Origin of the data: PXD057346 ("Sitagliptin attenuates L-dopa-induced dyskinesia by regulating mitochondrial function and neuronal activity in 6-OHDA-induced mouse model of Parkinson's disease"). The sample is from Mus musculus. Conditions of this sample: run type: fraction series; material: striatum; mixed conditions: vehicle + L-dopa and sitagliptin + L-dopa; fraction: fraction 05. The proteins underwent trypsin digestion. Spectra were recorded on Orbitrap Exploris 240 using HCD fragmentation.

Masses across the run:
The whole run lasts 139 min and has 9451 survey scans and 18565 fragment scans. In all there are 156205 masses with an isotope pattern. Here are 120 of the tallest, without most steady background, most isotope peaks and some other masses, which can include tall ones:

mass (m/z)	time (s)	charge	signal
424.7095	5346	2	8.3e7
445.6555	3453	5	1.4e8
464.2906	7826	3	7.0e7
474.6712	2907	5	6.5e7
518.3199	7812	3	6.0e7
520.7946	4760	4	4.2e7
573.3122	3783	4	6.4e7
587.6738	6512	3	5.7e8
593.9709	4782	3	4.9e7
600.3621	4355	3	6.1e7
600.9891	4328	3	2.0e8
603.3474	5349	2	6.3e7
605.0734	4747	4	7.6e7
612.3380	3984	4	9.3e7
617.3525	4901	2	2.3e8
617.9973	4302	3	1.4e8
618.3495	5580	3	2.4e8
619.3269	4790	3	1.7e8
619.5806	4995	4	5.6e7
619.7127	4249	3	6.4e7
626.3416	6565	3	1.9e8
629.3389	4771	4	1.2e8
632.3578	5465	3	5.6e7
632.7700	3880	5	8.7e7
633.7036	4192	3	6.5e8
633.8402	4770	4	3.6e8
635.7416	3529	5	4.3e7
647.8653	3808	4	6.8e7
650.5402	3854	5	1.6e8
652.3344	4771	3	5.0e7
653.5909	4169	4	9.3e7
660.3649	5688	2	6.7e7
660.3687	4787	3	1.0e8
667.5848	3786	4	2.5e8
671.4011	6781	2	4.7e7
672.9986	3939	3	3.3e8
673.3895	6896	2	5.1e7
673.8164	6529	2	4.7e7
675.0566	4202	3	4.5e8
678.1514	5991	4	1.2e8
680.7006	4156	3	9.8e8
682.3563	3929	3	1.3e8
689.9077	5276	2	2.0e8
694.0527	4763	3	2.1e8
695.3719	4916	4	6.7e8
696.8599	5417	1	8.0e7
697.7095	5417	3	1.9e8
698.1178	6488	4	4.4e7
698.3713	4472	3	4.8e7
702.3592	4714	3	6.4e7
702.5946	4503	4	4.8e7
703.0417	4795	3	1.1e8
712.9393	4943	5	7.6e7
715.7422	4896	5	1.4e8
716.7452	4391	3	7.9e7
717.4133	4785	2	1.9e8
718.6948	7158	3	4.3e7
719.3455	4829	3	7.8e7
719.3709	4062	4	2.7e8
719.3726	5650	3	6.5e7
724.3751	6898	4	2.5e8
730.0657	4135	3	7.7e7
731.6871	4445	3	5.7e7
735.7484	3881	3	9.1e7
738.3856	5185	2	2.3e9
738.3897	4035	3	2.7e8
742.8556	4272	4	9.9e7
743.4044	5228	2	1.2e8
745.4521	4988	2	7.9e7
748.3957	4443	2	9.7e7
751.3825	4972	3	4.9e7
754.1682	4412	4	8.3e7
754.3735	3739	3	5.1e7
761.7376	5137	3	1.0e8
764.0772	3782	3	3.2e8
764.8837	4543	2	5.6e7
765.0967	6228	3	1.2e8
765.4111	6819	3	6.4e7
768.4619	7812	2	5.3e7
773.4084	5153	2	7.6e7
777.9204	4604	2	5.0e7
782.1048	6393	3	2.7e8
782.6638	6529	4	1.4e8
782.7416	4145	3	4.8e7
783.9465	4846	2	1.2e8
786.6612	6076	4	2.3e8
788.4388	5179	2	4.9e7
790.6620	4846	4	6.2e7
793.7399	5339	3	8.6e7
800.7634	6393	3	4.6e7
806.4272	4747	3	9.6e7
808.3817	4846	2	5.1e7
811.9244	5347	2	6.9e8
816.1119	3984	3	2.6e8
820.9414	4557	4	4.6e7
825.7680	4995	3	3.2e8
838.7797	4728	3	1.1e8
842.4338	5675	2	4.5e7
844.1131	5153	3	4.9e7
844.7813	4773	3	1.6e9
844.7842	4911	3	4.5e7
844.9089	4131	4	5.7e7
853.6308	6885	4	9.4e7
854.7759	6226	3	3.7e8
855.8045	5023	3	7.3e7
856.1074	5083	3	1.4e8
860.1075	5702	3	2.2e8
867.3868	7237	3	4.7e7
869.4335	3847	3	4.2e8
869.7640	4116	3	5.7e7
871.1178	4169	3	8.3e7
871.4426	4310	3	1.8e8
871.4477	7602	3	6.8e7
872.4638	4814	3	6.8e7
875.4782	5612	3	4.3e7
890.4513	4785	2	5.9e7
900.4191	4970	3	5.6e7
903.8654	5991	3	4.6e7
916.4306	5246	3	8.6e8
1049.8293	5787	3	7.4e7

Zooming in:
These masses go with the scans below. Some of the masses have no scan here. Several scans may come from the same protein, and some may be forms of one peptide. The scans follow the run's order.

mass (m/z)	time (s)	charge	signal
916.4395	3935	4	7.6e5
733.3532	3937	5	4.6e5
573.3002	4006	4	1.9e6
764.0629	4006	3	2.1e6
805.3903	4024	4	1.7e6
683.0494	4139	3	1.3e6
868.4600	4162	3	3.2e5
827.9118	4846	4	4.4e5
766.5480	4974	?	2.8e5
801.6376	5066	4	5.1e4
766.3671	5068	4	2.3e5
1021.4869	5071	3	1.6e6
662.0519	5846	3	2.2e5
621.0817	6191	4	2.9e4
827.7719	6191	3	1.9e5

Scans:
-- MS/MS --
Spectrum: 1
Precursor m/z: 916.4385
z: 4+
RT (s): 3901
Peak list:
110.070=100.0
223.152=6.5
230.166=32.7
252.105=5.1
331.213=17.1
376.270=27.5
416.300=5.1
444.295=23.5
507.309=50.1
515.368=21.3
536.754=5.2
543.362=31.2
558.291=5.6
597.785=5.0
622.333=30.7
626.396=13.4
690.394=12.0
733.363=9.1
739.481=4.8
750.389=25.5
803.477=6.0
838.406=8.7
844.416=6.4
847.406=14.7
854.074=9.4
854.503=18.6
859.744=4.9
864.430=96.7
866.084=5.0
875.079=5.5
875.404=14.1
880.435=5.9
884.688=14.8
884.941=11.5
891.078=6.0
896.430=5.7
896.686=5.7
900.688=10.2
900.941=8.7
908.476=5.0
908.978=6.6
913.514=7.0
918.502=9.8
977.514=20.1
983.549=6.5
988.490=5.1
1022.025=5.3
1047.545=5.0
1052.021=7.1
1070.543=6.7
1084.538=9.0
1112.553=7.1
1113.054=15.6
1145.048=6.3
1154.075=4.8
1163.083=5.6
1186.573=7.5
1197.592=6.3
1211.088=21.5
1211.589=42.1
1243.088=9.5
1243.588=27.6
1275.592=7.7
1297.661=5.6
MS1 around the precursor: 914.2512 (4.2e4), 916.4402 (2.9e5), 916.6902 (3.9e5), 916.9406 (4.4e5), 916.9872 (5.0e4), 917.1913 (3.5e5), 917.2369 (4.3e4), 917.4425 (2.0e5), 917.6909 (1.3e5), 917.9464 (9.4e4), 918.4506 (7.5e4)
Ion assignments:
376.270,y1
507.309,y2
622.333,y3
750.389,y4
864.430,y5
977.514,y6
331.213,b1
444.295,b2
543.362,b3
690.394,b4
803.477,b5
918.502,b6
1047.545,b7
733.363,y4-NH3
847.406,y5-NH3
1211.589,y8-NH3
626.396,b4-CH4SO
739.481,b5-CH4SO
854.503,b6-CH4SO
983.549,b7-CH4SO
1297.661,b10-CH4SO
416.300,a2
515.368,a3
252.105,internal NH
110.070,Imm-H
230.166,cleaved tag
Candidates:
1. [+229.1629]-TLVM[+15.9949]LDEQGEQLDRVEEGM[+15.9949]NHINQDMK[+229.1629] (0.99)

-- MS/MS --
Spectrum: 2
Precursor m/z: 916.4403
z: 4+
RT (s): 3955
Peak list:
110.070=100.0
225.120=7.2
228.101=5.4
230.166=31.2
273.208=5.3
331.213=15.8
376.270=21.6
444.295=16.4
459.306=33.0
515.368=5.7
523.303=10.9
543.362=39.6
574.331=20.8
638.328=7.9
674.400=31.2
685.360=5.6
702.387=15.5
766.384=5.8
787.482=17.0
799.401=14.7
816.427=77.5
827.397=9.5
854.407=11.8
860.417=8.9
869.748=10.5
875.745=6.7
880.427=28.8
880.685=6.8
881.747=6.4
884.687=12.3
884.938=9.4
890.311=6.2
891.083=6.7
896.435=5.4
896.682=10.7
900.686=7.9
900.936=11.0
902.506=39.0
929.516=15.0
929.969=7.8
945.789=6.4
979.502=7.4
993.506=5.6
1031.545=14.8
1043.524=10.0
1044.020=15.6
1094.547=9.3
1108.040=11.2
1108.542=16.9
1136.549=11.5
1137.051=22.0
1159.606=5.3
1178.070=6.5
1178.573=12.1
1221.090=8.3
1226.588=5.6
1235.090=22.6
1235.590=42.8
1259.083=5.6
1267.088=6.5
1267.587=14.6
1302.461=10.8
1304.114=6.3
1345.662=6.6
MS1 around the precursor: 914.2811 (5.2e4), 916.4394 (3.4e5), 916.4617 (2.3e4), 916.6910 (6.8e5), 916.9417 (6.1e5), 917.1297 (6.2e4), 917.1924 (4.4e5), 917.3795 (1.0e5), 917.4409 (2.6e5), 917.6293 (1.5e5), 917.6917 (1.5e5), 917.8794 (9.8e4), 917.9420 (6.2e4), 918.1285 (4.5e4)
The same precursor as scan 1. A modification may sit on another residue here, which would move the fragments between the two sites. Recurring here: that scan's b1, b2, b3 and y1.
Ion assignments:
376.270,y1
523.303,y2
638.328,y3
766.384,y4
880.427,y5
993.506,y6
331.213,b1
444.295,b2
543.362,b3
674.400,b4
787.482,b5
902.506,b6
1031.545,b7
1159.606,b8
1345.662,b10
1043.524,b16++
1108.040,b17++
1136.549,b18++
1267.088,b20++
459.306,y2-CH4SO
574.331,y3-CH4SO
702.387,y4-CH4SO
816.427,y5-CH4SO
929.516,y6-CH4SO
1226.588,y8-H2O
515.368,a3
110.070,Imm-H
230.166,cleaved tag
1044.020,b16++ 13C
1108.542,b17++ 13C
1137.051,b18++ 13C
1267.587,b20++ 13C
Candidates:
1. [+229.1629]-TLVMLDEQGEQLDRVEEGM[+15.9949]NHINQDM[+15.9949]K[+229.1629] (0.99)

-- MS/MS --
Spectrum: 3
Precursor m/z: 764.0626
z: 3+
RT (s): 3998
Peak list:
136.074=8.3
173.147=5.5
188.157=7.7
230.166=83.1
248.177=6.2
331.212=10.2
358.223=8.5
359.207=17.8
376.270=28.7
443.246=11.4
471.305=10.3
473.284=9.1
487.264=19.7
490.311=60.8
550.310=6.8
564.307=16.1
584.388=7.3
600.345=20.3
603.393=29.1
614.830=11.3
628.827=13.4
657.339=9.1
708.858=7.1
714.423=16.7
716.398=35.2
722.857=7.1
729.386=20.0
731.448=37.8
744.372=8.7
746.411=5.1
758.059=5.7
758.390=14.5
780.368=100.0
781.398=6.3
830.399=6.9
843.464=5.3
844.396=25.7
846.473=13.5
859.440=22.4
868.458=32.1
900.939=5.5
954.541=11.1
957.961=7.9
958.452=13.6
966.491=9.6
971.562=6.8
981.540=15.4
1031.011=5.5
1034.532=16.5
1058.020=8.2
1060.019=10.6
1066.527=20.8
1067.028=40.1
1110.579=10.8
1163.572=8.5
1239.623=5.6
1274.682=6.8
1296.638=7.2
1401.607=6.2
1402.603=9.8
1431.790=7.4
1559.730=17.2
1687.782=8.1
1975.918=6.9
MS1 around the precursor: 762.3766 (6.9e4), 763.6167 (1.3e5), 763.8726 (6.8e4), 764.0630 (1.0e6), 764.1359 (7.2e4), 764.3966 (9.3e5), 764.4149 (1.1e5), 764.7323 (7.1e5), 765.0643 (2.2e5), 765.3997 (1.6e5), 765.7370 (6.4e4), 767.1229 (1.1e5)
Ion assignments:
376.270,y1
490.311,y2
603.393,y3
731.448,y4
846.473,y5
1034.532,y7
1163.572,y8
781.398,y11++
966.491,y14++
359.207,b1
487.264,b2
600.345,b3
729.386,b4
443.246,b5++
564.307,b7++
628.827,b8++
657.339,b9++
722.857,b10++
1559.730,b11
780.368,b11++
1687.782,b12
844.396,b12++
900.939,b13++
957.961,b14++
473.284,y2-NH3
714.423,y4-NH3
868.458,b5-NH3
981.540,b6-NH3
1110.579,b7-NH3
1239.623,b8-NH3
1296.638,b9-NH3
331.212,a1
758.059,parent-H2O+++
758.390,parent-NH3+++
230.166,cleaved tag
Candidates:
1. [+229.1629]-EQLERIEEGMDQINK[+229.1629] (0.99)

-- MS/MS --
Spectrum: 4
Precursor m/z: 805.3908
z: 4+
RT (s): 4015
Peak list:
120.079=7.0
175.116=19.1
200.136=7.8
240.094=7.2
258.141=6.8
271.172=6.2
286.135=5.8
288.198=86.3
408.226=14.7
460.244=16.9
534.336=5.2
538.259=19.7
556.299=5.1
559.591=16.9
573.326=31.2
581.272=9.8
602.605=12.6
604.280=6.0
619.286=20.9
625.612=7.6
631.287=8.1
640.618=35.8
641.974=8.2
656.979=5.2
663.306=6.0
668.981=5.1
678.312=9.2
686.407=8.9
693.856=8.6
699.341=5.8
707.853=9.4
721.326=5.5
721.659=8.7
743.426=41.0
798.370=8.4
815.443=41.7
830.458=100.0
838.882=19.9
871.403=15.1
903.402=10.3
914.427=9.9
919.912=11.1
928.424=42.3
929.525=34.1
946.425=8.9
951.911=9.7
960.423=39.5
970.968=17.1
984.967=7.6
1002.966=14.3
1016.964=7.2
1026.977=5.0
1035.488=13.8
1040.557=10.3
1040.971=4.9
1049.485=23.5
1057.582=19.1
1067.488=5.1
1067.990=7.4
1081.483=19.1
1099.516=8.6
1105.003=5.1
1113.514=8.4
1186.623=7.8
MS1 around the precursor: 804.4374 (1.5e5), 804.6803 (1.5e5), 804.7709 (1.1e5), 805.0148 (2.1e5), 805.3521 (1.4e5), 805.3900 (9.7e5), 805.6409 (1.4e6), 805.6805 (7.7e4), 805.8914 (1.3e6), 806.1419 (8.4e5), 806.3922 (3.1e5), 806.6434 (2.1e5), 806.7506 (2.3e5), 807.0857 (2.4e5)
Ion assignments:
175.116,y1
288.198,y2
460.244,y4
573.326,y5
686.407,y6
743.426,y7
830.458,y8
929.525,y9
1057.582,y10
1186.623,y11
815.443,b5
408.226,b5++
707.853,b10++
838.882,b12++
559.591,b12+++
903.402,b13++
602.605,b13+++
960.423,b14++
640.618,b14+++
1016.964,b15++
678.312,b15+++
1081.483,b16++
721.326,b16+++
271.172,y2-NH3
556.299,y5-NH3
1040.557,y10-NH3
699.341,b10-NH3++
951.911,b14-NH3++
258.141,internal SGI
286.135,internal IGN[+0.9840]
721.659,b16+++ 13C
Candidates:
1. [+229.1629]-RVTNDARENEM[+15.9949]DENLEQVSGIIGN[+0.9840]LR (0.99)

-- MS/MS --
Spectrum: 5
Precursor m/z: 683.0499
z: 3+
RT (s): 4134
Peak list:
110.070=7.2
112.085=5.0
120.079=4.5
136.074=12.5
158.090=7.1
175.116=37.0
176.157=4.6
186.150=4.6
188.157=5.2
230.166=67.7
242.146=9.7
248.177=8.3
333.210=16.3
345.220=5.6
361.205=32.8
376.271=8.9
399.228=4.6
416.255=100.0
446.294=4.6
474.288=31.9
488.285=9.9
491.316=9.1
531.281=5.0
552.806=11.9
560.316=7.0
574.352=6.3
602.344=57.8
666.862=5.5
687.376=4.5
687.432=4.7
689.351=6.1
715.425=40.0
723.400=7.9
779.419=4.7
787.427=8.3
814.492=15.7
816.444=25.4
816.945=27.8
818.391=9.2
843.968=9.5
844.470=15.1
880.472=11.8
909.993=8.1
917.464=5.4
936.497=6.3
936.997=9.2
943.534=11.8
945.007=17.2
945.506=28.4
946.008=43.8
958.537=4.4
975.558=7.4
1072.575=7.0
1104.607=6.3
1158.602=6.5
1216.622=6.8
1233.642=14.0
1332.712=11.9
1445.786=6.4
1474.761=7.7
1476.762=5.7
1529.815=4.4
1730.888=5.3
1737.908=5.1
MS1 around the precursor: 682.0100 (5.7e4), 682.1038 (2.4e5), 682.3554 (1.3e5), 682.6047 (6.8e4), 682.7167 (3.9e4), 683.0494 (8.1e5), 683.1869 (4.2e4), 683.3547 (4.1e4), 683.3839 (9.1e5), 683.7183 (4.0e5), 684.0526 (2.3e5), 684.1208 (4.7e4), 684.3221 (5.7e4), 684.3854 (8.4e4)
Ion assignments:
175.116,y1
345.220,y3
416.255,y4
531.281,y5
975.558,y7
488.285,y7++
1104.607,y8
552.806,y8++
1233.642,y9
1332.712,y10
666.862,y10++
1445.786,y11
723.400,y11++
787.427,y12++
843.968,y13++
361.205,b1
474.288,b2
602.344,b3
715.425,b4
814.492,b5
943.534,b6
1072.575,b7
816.444,b10++
880.472,b12++
158.090,y1-NH3
399.228,y4-NH3
958.537,y7-NH3
1216.622,y9-NH3
333.210,a1
446.294,a2
574.352,a3
687.432,a4
242.146,internal LQ
560.316,internal SK[+229.1629]D
689.351,internal ESK[+229.1629]D
112.085,Imm-R-NH3
230.166,cleaved tag
816.945,b10++ 13C
844.470,y13++ 13C
Candidates:
1. [+229.1629]-MLQLVEESK[+229.1629]DAGIR (0.99)

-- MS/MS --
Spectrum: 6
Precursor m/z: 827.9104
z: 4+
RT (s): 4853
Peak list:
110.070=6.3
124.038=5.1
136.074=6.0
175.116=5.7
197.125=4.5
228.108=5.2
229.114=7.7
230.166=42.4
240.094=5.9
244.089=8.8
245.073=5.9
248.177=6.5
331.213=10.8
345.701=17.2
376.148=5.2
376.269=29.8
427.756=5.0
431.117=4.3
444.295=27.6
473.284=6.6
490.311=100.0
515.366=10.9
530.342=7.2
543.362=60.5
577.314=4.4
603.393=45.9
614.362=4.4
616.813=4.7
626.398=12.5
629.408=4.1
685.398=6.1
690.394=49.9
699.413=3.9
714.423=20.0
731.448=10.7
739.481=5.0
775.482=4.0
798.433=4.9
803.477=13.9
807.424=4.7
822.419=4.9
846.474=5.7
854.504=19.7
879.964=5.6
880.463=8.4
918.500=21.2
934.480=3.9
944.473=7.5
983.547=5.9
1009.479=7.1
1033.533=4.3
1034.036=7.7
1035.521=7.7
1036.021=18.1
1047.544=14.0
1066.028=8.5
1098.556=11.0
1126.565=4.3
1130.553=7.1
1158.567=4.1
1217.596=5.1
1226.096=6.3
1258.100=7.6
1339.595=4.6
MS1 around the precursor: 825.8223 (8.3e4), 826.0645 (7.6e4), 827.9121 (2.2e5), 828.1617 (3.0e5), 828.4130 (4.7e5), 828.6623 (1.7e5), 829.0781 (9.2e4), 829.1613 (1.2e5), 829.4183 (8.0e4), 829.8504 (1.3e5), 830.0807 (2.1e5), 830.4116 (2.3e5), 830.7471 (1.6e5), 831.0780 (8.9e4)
Against scan 3, the neutral mass is about 1018.45 Da heavier. Recurring here: that scan's y1, y2, y3, y4 and y5.
Ion assignments:
376.269,y1
490.311,y2
603.393,y3
731.448,y4
846.474,y5
331.213,b1
444.295,b2
543.362,b3
690.394,b4
803.477,b5
918.500,b6
1047.544,b7
944.473,b14++
1158.567,b18++
473.284,y2-NH3
714.423,y4-NH3
626.398,b4-CH4SO
739.481,b5-CH4SO
854.504,b6-CH4SO
983.547,b7-CH4SO
515.366,a3
775.482,a5
229.114,internal LD
244.089,internal DQ
245.073,internal DE
376.148,internal M[+15.9949]LD
230.166,cleaved tag
Candidates:
1. [+229.1629]-TLVM[+15.9949]LDEQGEQLERIEEGM[+15.9949]DQINK[+229.1629] (0.99)

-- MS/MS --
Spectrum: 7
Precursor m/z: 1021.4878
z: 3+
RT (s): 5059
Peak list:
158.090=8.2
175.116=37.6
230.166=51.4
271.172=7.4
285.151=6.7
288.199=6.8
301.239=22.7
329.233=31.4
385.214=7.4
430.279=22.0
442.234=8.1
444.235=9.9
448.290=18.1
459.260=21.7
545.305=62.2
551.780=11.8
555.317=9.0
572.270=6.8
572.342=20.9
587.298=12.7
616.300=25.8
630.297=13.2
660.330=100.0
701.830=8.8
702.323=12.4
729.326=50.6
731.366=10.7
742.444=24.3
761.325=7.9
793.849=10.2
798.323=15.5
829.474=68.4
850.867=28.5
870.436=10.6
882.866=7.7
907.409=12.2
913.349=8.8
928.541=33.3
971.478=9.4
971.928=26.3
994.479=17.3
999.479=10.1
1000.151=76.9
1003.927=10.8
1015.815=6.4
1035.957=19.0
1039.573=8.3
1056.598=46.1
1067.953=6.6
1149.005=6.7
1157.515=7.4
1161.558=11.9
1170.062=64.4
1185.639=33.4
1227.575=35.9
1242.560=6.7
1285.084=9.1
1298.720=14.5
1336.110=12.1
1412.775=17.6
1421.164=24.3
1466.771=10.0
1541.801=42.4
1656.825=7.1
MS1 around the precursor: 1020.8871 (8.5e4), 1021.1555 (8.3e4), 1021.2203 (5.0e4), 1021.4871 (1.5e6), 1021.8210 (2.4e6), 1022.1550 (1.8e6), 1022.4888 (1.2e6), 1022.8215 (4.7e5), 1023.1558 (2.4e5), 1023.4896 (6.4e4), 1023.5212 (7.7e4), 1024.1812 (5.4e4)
Ion assignments:
175.116,y1
288.199,y2
459.260,y4
572.342,y5
742.444,y7
829.474,y8
928.541,y9
1056.598,y10
1185.639,y11
1298.720,y12
1412.775,y13
1541.801,y14
1656.825,y15
329.233,b1
430.279,b2
545.305,b3
660.330,b4
731.366,b5
444.235,b6++
630.297,b9++
761.325,b11++
882.866,b13++
1003.927,b15++
1067.953,b16++
158.090,y1-NH3
271.172,y2-NH3
385.214,y3-NH3
442.234,y4-NH3
555.317,y5-NH3
1039.573,y10-NH3
870.436,b6-NH3
999.479,b7-NH3
1242.560,b9-NH3
301.239,a1
1000.151,parent-CH4SO+++
1015.815,parent-NH3+++
285.151,internal IGN
230.166,cleaved tag
Candidates:
1. [+229.1629]-VTN[+0.9840]DARENEM[+15.9949]DENLEQVSGIIGNLR (0.99)

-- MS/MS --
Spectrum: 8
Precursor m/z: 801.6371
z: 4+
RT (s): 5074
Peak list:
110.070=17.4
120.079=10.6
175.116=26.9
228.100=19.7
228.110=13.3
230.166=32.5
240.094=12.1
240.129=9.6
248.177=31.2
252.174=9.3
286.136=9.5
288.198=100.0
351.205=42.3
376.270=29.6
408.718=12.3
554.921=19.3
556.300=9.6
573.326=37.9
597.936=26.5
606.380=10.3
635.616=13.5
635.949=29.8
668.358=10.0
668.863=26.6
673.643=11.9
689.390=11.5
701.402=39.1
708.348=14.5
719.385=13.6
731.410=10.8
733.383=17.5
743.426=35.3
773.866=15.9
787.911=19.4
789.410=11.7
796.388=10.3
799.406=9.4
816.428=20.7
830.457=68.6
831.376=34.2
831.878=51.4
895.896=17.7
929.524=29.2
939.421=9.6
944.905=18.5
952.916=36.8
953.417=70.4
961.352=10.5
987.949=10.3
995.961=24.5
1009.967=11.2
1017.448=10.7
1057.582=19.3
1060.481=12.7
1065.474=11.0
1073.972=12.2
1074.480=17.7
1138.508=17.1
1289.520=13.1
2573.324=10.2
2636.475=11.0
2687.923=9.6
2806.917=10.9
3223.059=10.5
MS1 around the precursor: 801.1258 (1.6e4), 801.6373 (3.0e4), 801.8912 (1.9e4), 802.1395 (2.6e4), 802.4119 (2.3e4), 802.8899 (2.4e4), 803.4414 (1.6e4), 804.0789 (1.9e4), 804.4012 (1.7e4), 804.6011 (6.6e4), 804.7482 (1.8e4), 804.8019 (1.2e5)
Against scan 4, the neutral mass is about 15.01 Da lighter. The peaks in common include that scan's y1, y2, y5, y7, y8, y9 and y10. Moved by the same mass, divided by the ion's charge: that scan's b12++ to 831.376, b13++ to 895.896, b14++ to 952.916, b14+++ to 635.616, b16++ to 1073.972.
Ion assignments:
175.116,y1
288.198,y2
573.326,y5
743.426,y7
830.457,y8
929.524,y9
1057.582,y10
701.402,b4
351.205,b4++
816.428,b5
408.718,b5++
708.348,b10++
773.866,b11++
831.376,b12++
895.896,b13++
952.916,b14++
635.616,b14+++
1073.972,b16++
556.300,y5-NH3
799.406,b5-NH3
1065.474,b16-NH3++
286.136,internal IGN[+0.9840]
230.166,cleaved tag
635.949,b14+++ 13C
831.878,b12++ 13C
953.417,b14++ 13C
1074.480,b16++ 13C
Candidates:
1. [+229.1629]-RVTN[+0.9840]DARENEMDENLEQVSGIIGN[+0.9840]LR (0.98)

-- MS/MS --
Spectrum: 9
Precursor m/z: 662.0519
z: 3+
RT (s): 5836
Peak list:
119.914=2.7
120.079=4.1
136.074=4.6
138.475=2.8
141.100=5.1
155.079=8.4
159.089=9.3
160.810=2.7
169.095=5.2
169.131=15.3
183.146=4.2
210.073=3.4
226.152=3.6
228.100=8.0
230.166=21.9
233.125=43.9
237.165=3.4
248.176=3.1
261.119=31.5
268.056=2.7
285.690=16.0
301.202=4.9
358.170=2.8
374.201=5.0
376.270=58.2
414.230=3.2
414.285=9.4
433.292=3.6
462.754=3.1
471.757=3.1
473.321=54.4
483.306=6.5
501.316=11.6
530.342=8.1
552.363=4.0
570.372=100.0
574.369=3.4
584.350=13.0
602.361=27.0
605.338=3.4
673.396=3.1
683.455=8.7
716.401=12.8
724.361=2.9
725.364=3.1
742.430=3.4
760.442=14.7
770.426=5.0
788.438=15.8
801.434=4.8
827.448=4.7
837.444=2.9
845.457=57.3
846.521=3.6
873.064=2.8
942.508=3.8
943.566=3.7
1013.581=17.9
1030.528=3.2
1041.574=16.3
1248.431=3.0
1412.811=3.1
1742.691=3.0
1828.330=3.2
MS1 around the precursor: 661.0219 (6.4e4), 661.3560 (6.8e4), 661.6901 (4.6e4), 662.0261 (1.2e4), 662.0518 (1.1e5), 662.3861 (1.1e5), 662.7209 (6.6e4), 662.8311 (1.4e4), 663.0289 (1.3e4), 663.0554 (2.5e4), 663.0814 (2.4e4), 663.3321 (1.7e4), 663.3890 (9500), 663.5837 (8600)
Ion assignments:
376.270,y1
473.321,y2
237.165,y2++
570.372,y3
285.690,y3++
683.455,y4
846.521,y5
943.566,y6
301.202,b1
414.285,b2
501.316,b3
602.361,b4
788.438,b5
845.457,b6
942.508,b7
1041.574,b8
552.363,y3-H2O
483.306,b3-H2O
584.350,b4-H2O
770.426,b5-H2O
827.448,b6-H2O
574.369,a4
760.442,a5
1013.581,a8
155.079,internal GP
233.125,internal PY-CO
261.119,internal PY
374.201,internal PYL
136.074,Imm-Y
159.089,Imm-W
230.166,cleaved tag
Candidates:
1. [+229.1629]-ALSTWGPVPYLPPK[+229.1629] (0.99)

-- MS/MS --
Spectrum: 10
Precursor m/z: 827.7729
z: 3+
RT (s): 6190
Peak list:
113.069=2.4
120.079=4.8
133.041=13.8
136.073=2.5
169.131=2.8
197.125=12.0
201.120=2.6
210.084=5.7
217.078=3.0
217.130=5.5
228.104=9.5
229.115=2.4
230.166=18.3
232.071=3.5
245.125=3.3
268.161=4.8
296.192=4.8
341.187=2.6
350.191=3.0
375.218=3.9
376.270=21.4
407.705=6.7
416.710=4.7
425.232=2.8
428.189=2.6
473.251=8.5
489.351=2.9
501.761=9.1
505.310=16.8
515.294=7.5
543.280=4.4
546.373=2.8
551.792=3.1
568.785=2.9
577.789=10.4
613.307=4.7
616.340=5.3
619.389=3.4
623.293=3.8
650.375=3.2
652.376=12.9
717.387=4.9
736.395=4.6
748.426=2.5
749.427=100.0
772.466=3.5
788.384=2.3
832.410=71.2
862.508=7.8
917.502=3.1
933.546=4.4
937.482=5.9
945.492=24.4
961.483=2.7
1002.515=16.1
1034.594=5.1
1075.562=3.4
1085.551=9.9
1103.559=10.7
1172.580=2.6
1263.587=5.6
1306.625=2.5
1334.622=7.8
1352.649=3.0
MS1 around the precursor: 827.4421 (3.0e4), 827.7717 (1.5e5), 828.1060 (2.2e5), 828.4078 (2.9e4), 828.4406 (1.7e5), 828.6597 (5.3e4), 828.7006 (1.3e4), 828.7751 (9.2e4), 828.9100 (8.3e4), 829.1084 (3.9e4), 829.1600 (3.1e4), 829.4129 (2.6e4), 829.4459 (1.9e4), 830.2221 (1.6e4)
Ion assignments:
376.270,y1
505.310,y2
652.376,y3
749.427,y4
375.218,y4++
862.508,y5
933.546,y6
1034.594,y7
515.294,b3
616.340,b4
717.387,b5
832.410,b6
945.492,b7
1002.515,b8
1103.559,b9
1263.587,b10
1334.622,b11
1085.551,b9-H2O
917.502,a7
1075.562,a9
1306.625,a11
201.120,internal LD-CO
217.078,internal DT
217.130,internal PF-CO
229.115,internal LD
232.071,internal C[+57.0215]A
245.125,internal PF
120.079,Imm-F
133.041,Imm-C(cam)
230.166,cleaved tag
Candidates:
1. [+229.1629]-GLDTTDIGTC[+57.0215]AITAIPFEK[+229.1629] (0.99)

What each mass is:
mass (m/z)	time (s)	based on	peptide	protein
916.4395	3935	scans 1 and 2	[+229.1629]-TLVMLDEQGEQLDRVEEGM[+15.9949]NHINQDM[+15.9949]K[+229.1629]	a variant or close relative of Snap25
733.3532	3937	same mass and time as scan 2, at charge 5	[+229.1629]-TLVMLDEQGEQLDRVEEGM[+15.9949]NHINQDM[+15.9949]K[+229.1629]	a variant or close relative of Snap25
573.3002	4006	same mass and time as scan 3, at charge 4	[+229.1629]-EQLERIEEGMDQINK[+229.1629]	Snap25
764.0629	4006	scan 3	[+229.1629]-EQLERIEEGMDQINK[+229.1629]	Snap25
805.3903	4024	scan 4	[+229.1629]-RVTNDARENEM[+15.9949]DENLEQVSGIIGN[+0.9840]LR	Snap25
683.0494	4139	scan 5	[+229.1629]-MLQLVEESK[+229.1629]DAGIR	Snap25
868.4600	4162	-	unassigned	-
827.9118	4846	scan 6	[+229.1629]-TLVM[+15.9949]LDEQGEQLERIEEGM[+15.9949]DQINK[+229.1629]	Snap25
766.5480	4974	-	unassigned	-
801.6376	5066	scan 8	[+229.1629]-RVTN[+0.9840]DARENEMDENLEQVSGIIGN[+0.9840]LR	Snap25
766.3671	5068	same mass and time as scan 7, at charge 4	[+229.1629]-VTN[+0.9840]DARENEM[+15.9949]DENLEQVSGIIGNLR	Snap25
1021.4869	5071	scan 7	[+229.1629]-VTN[+0.9840]DARENEM[+15.9949]DENLEQVSGIIGNLR	Snap25
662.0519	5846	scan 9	[+229.1629]-ALSTWGPVPYLPPK[+229.1629]	Bltp1
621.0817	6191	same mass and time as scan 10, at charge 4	[+229.1629]-GLDTTDIGTC[+57.0215]AITAIPFEK[+229.1629]	Bltp1
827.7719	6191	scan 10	[+229.1629]-GLDTTDIGTC[+57.0215]AITAIPFEK[+229.1629]	Bltp1

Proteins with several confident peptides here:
- Scans 1, 2, 3, 4, 5, 6, 7 and 8: 6 peptides of Synaptosomal-associated protein 25 (Snap25, P60879) or of its close relatives.
- Scans 9 and 10: 2 peptides of Bridge-like lipid transfer protein family member 1 (Bltp1, A2AAE1). These scans cover residues 1833-1851 and 4590-4603 of its 5005 residues.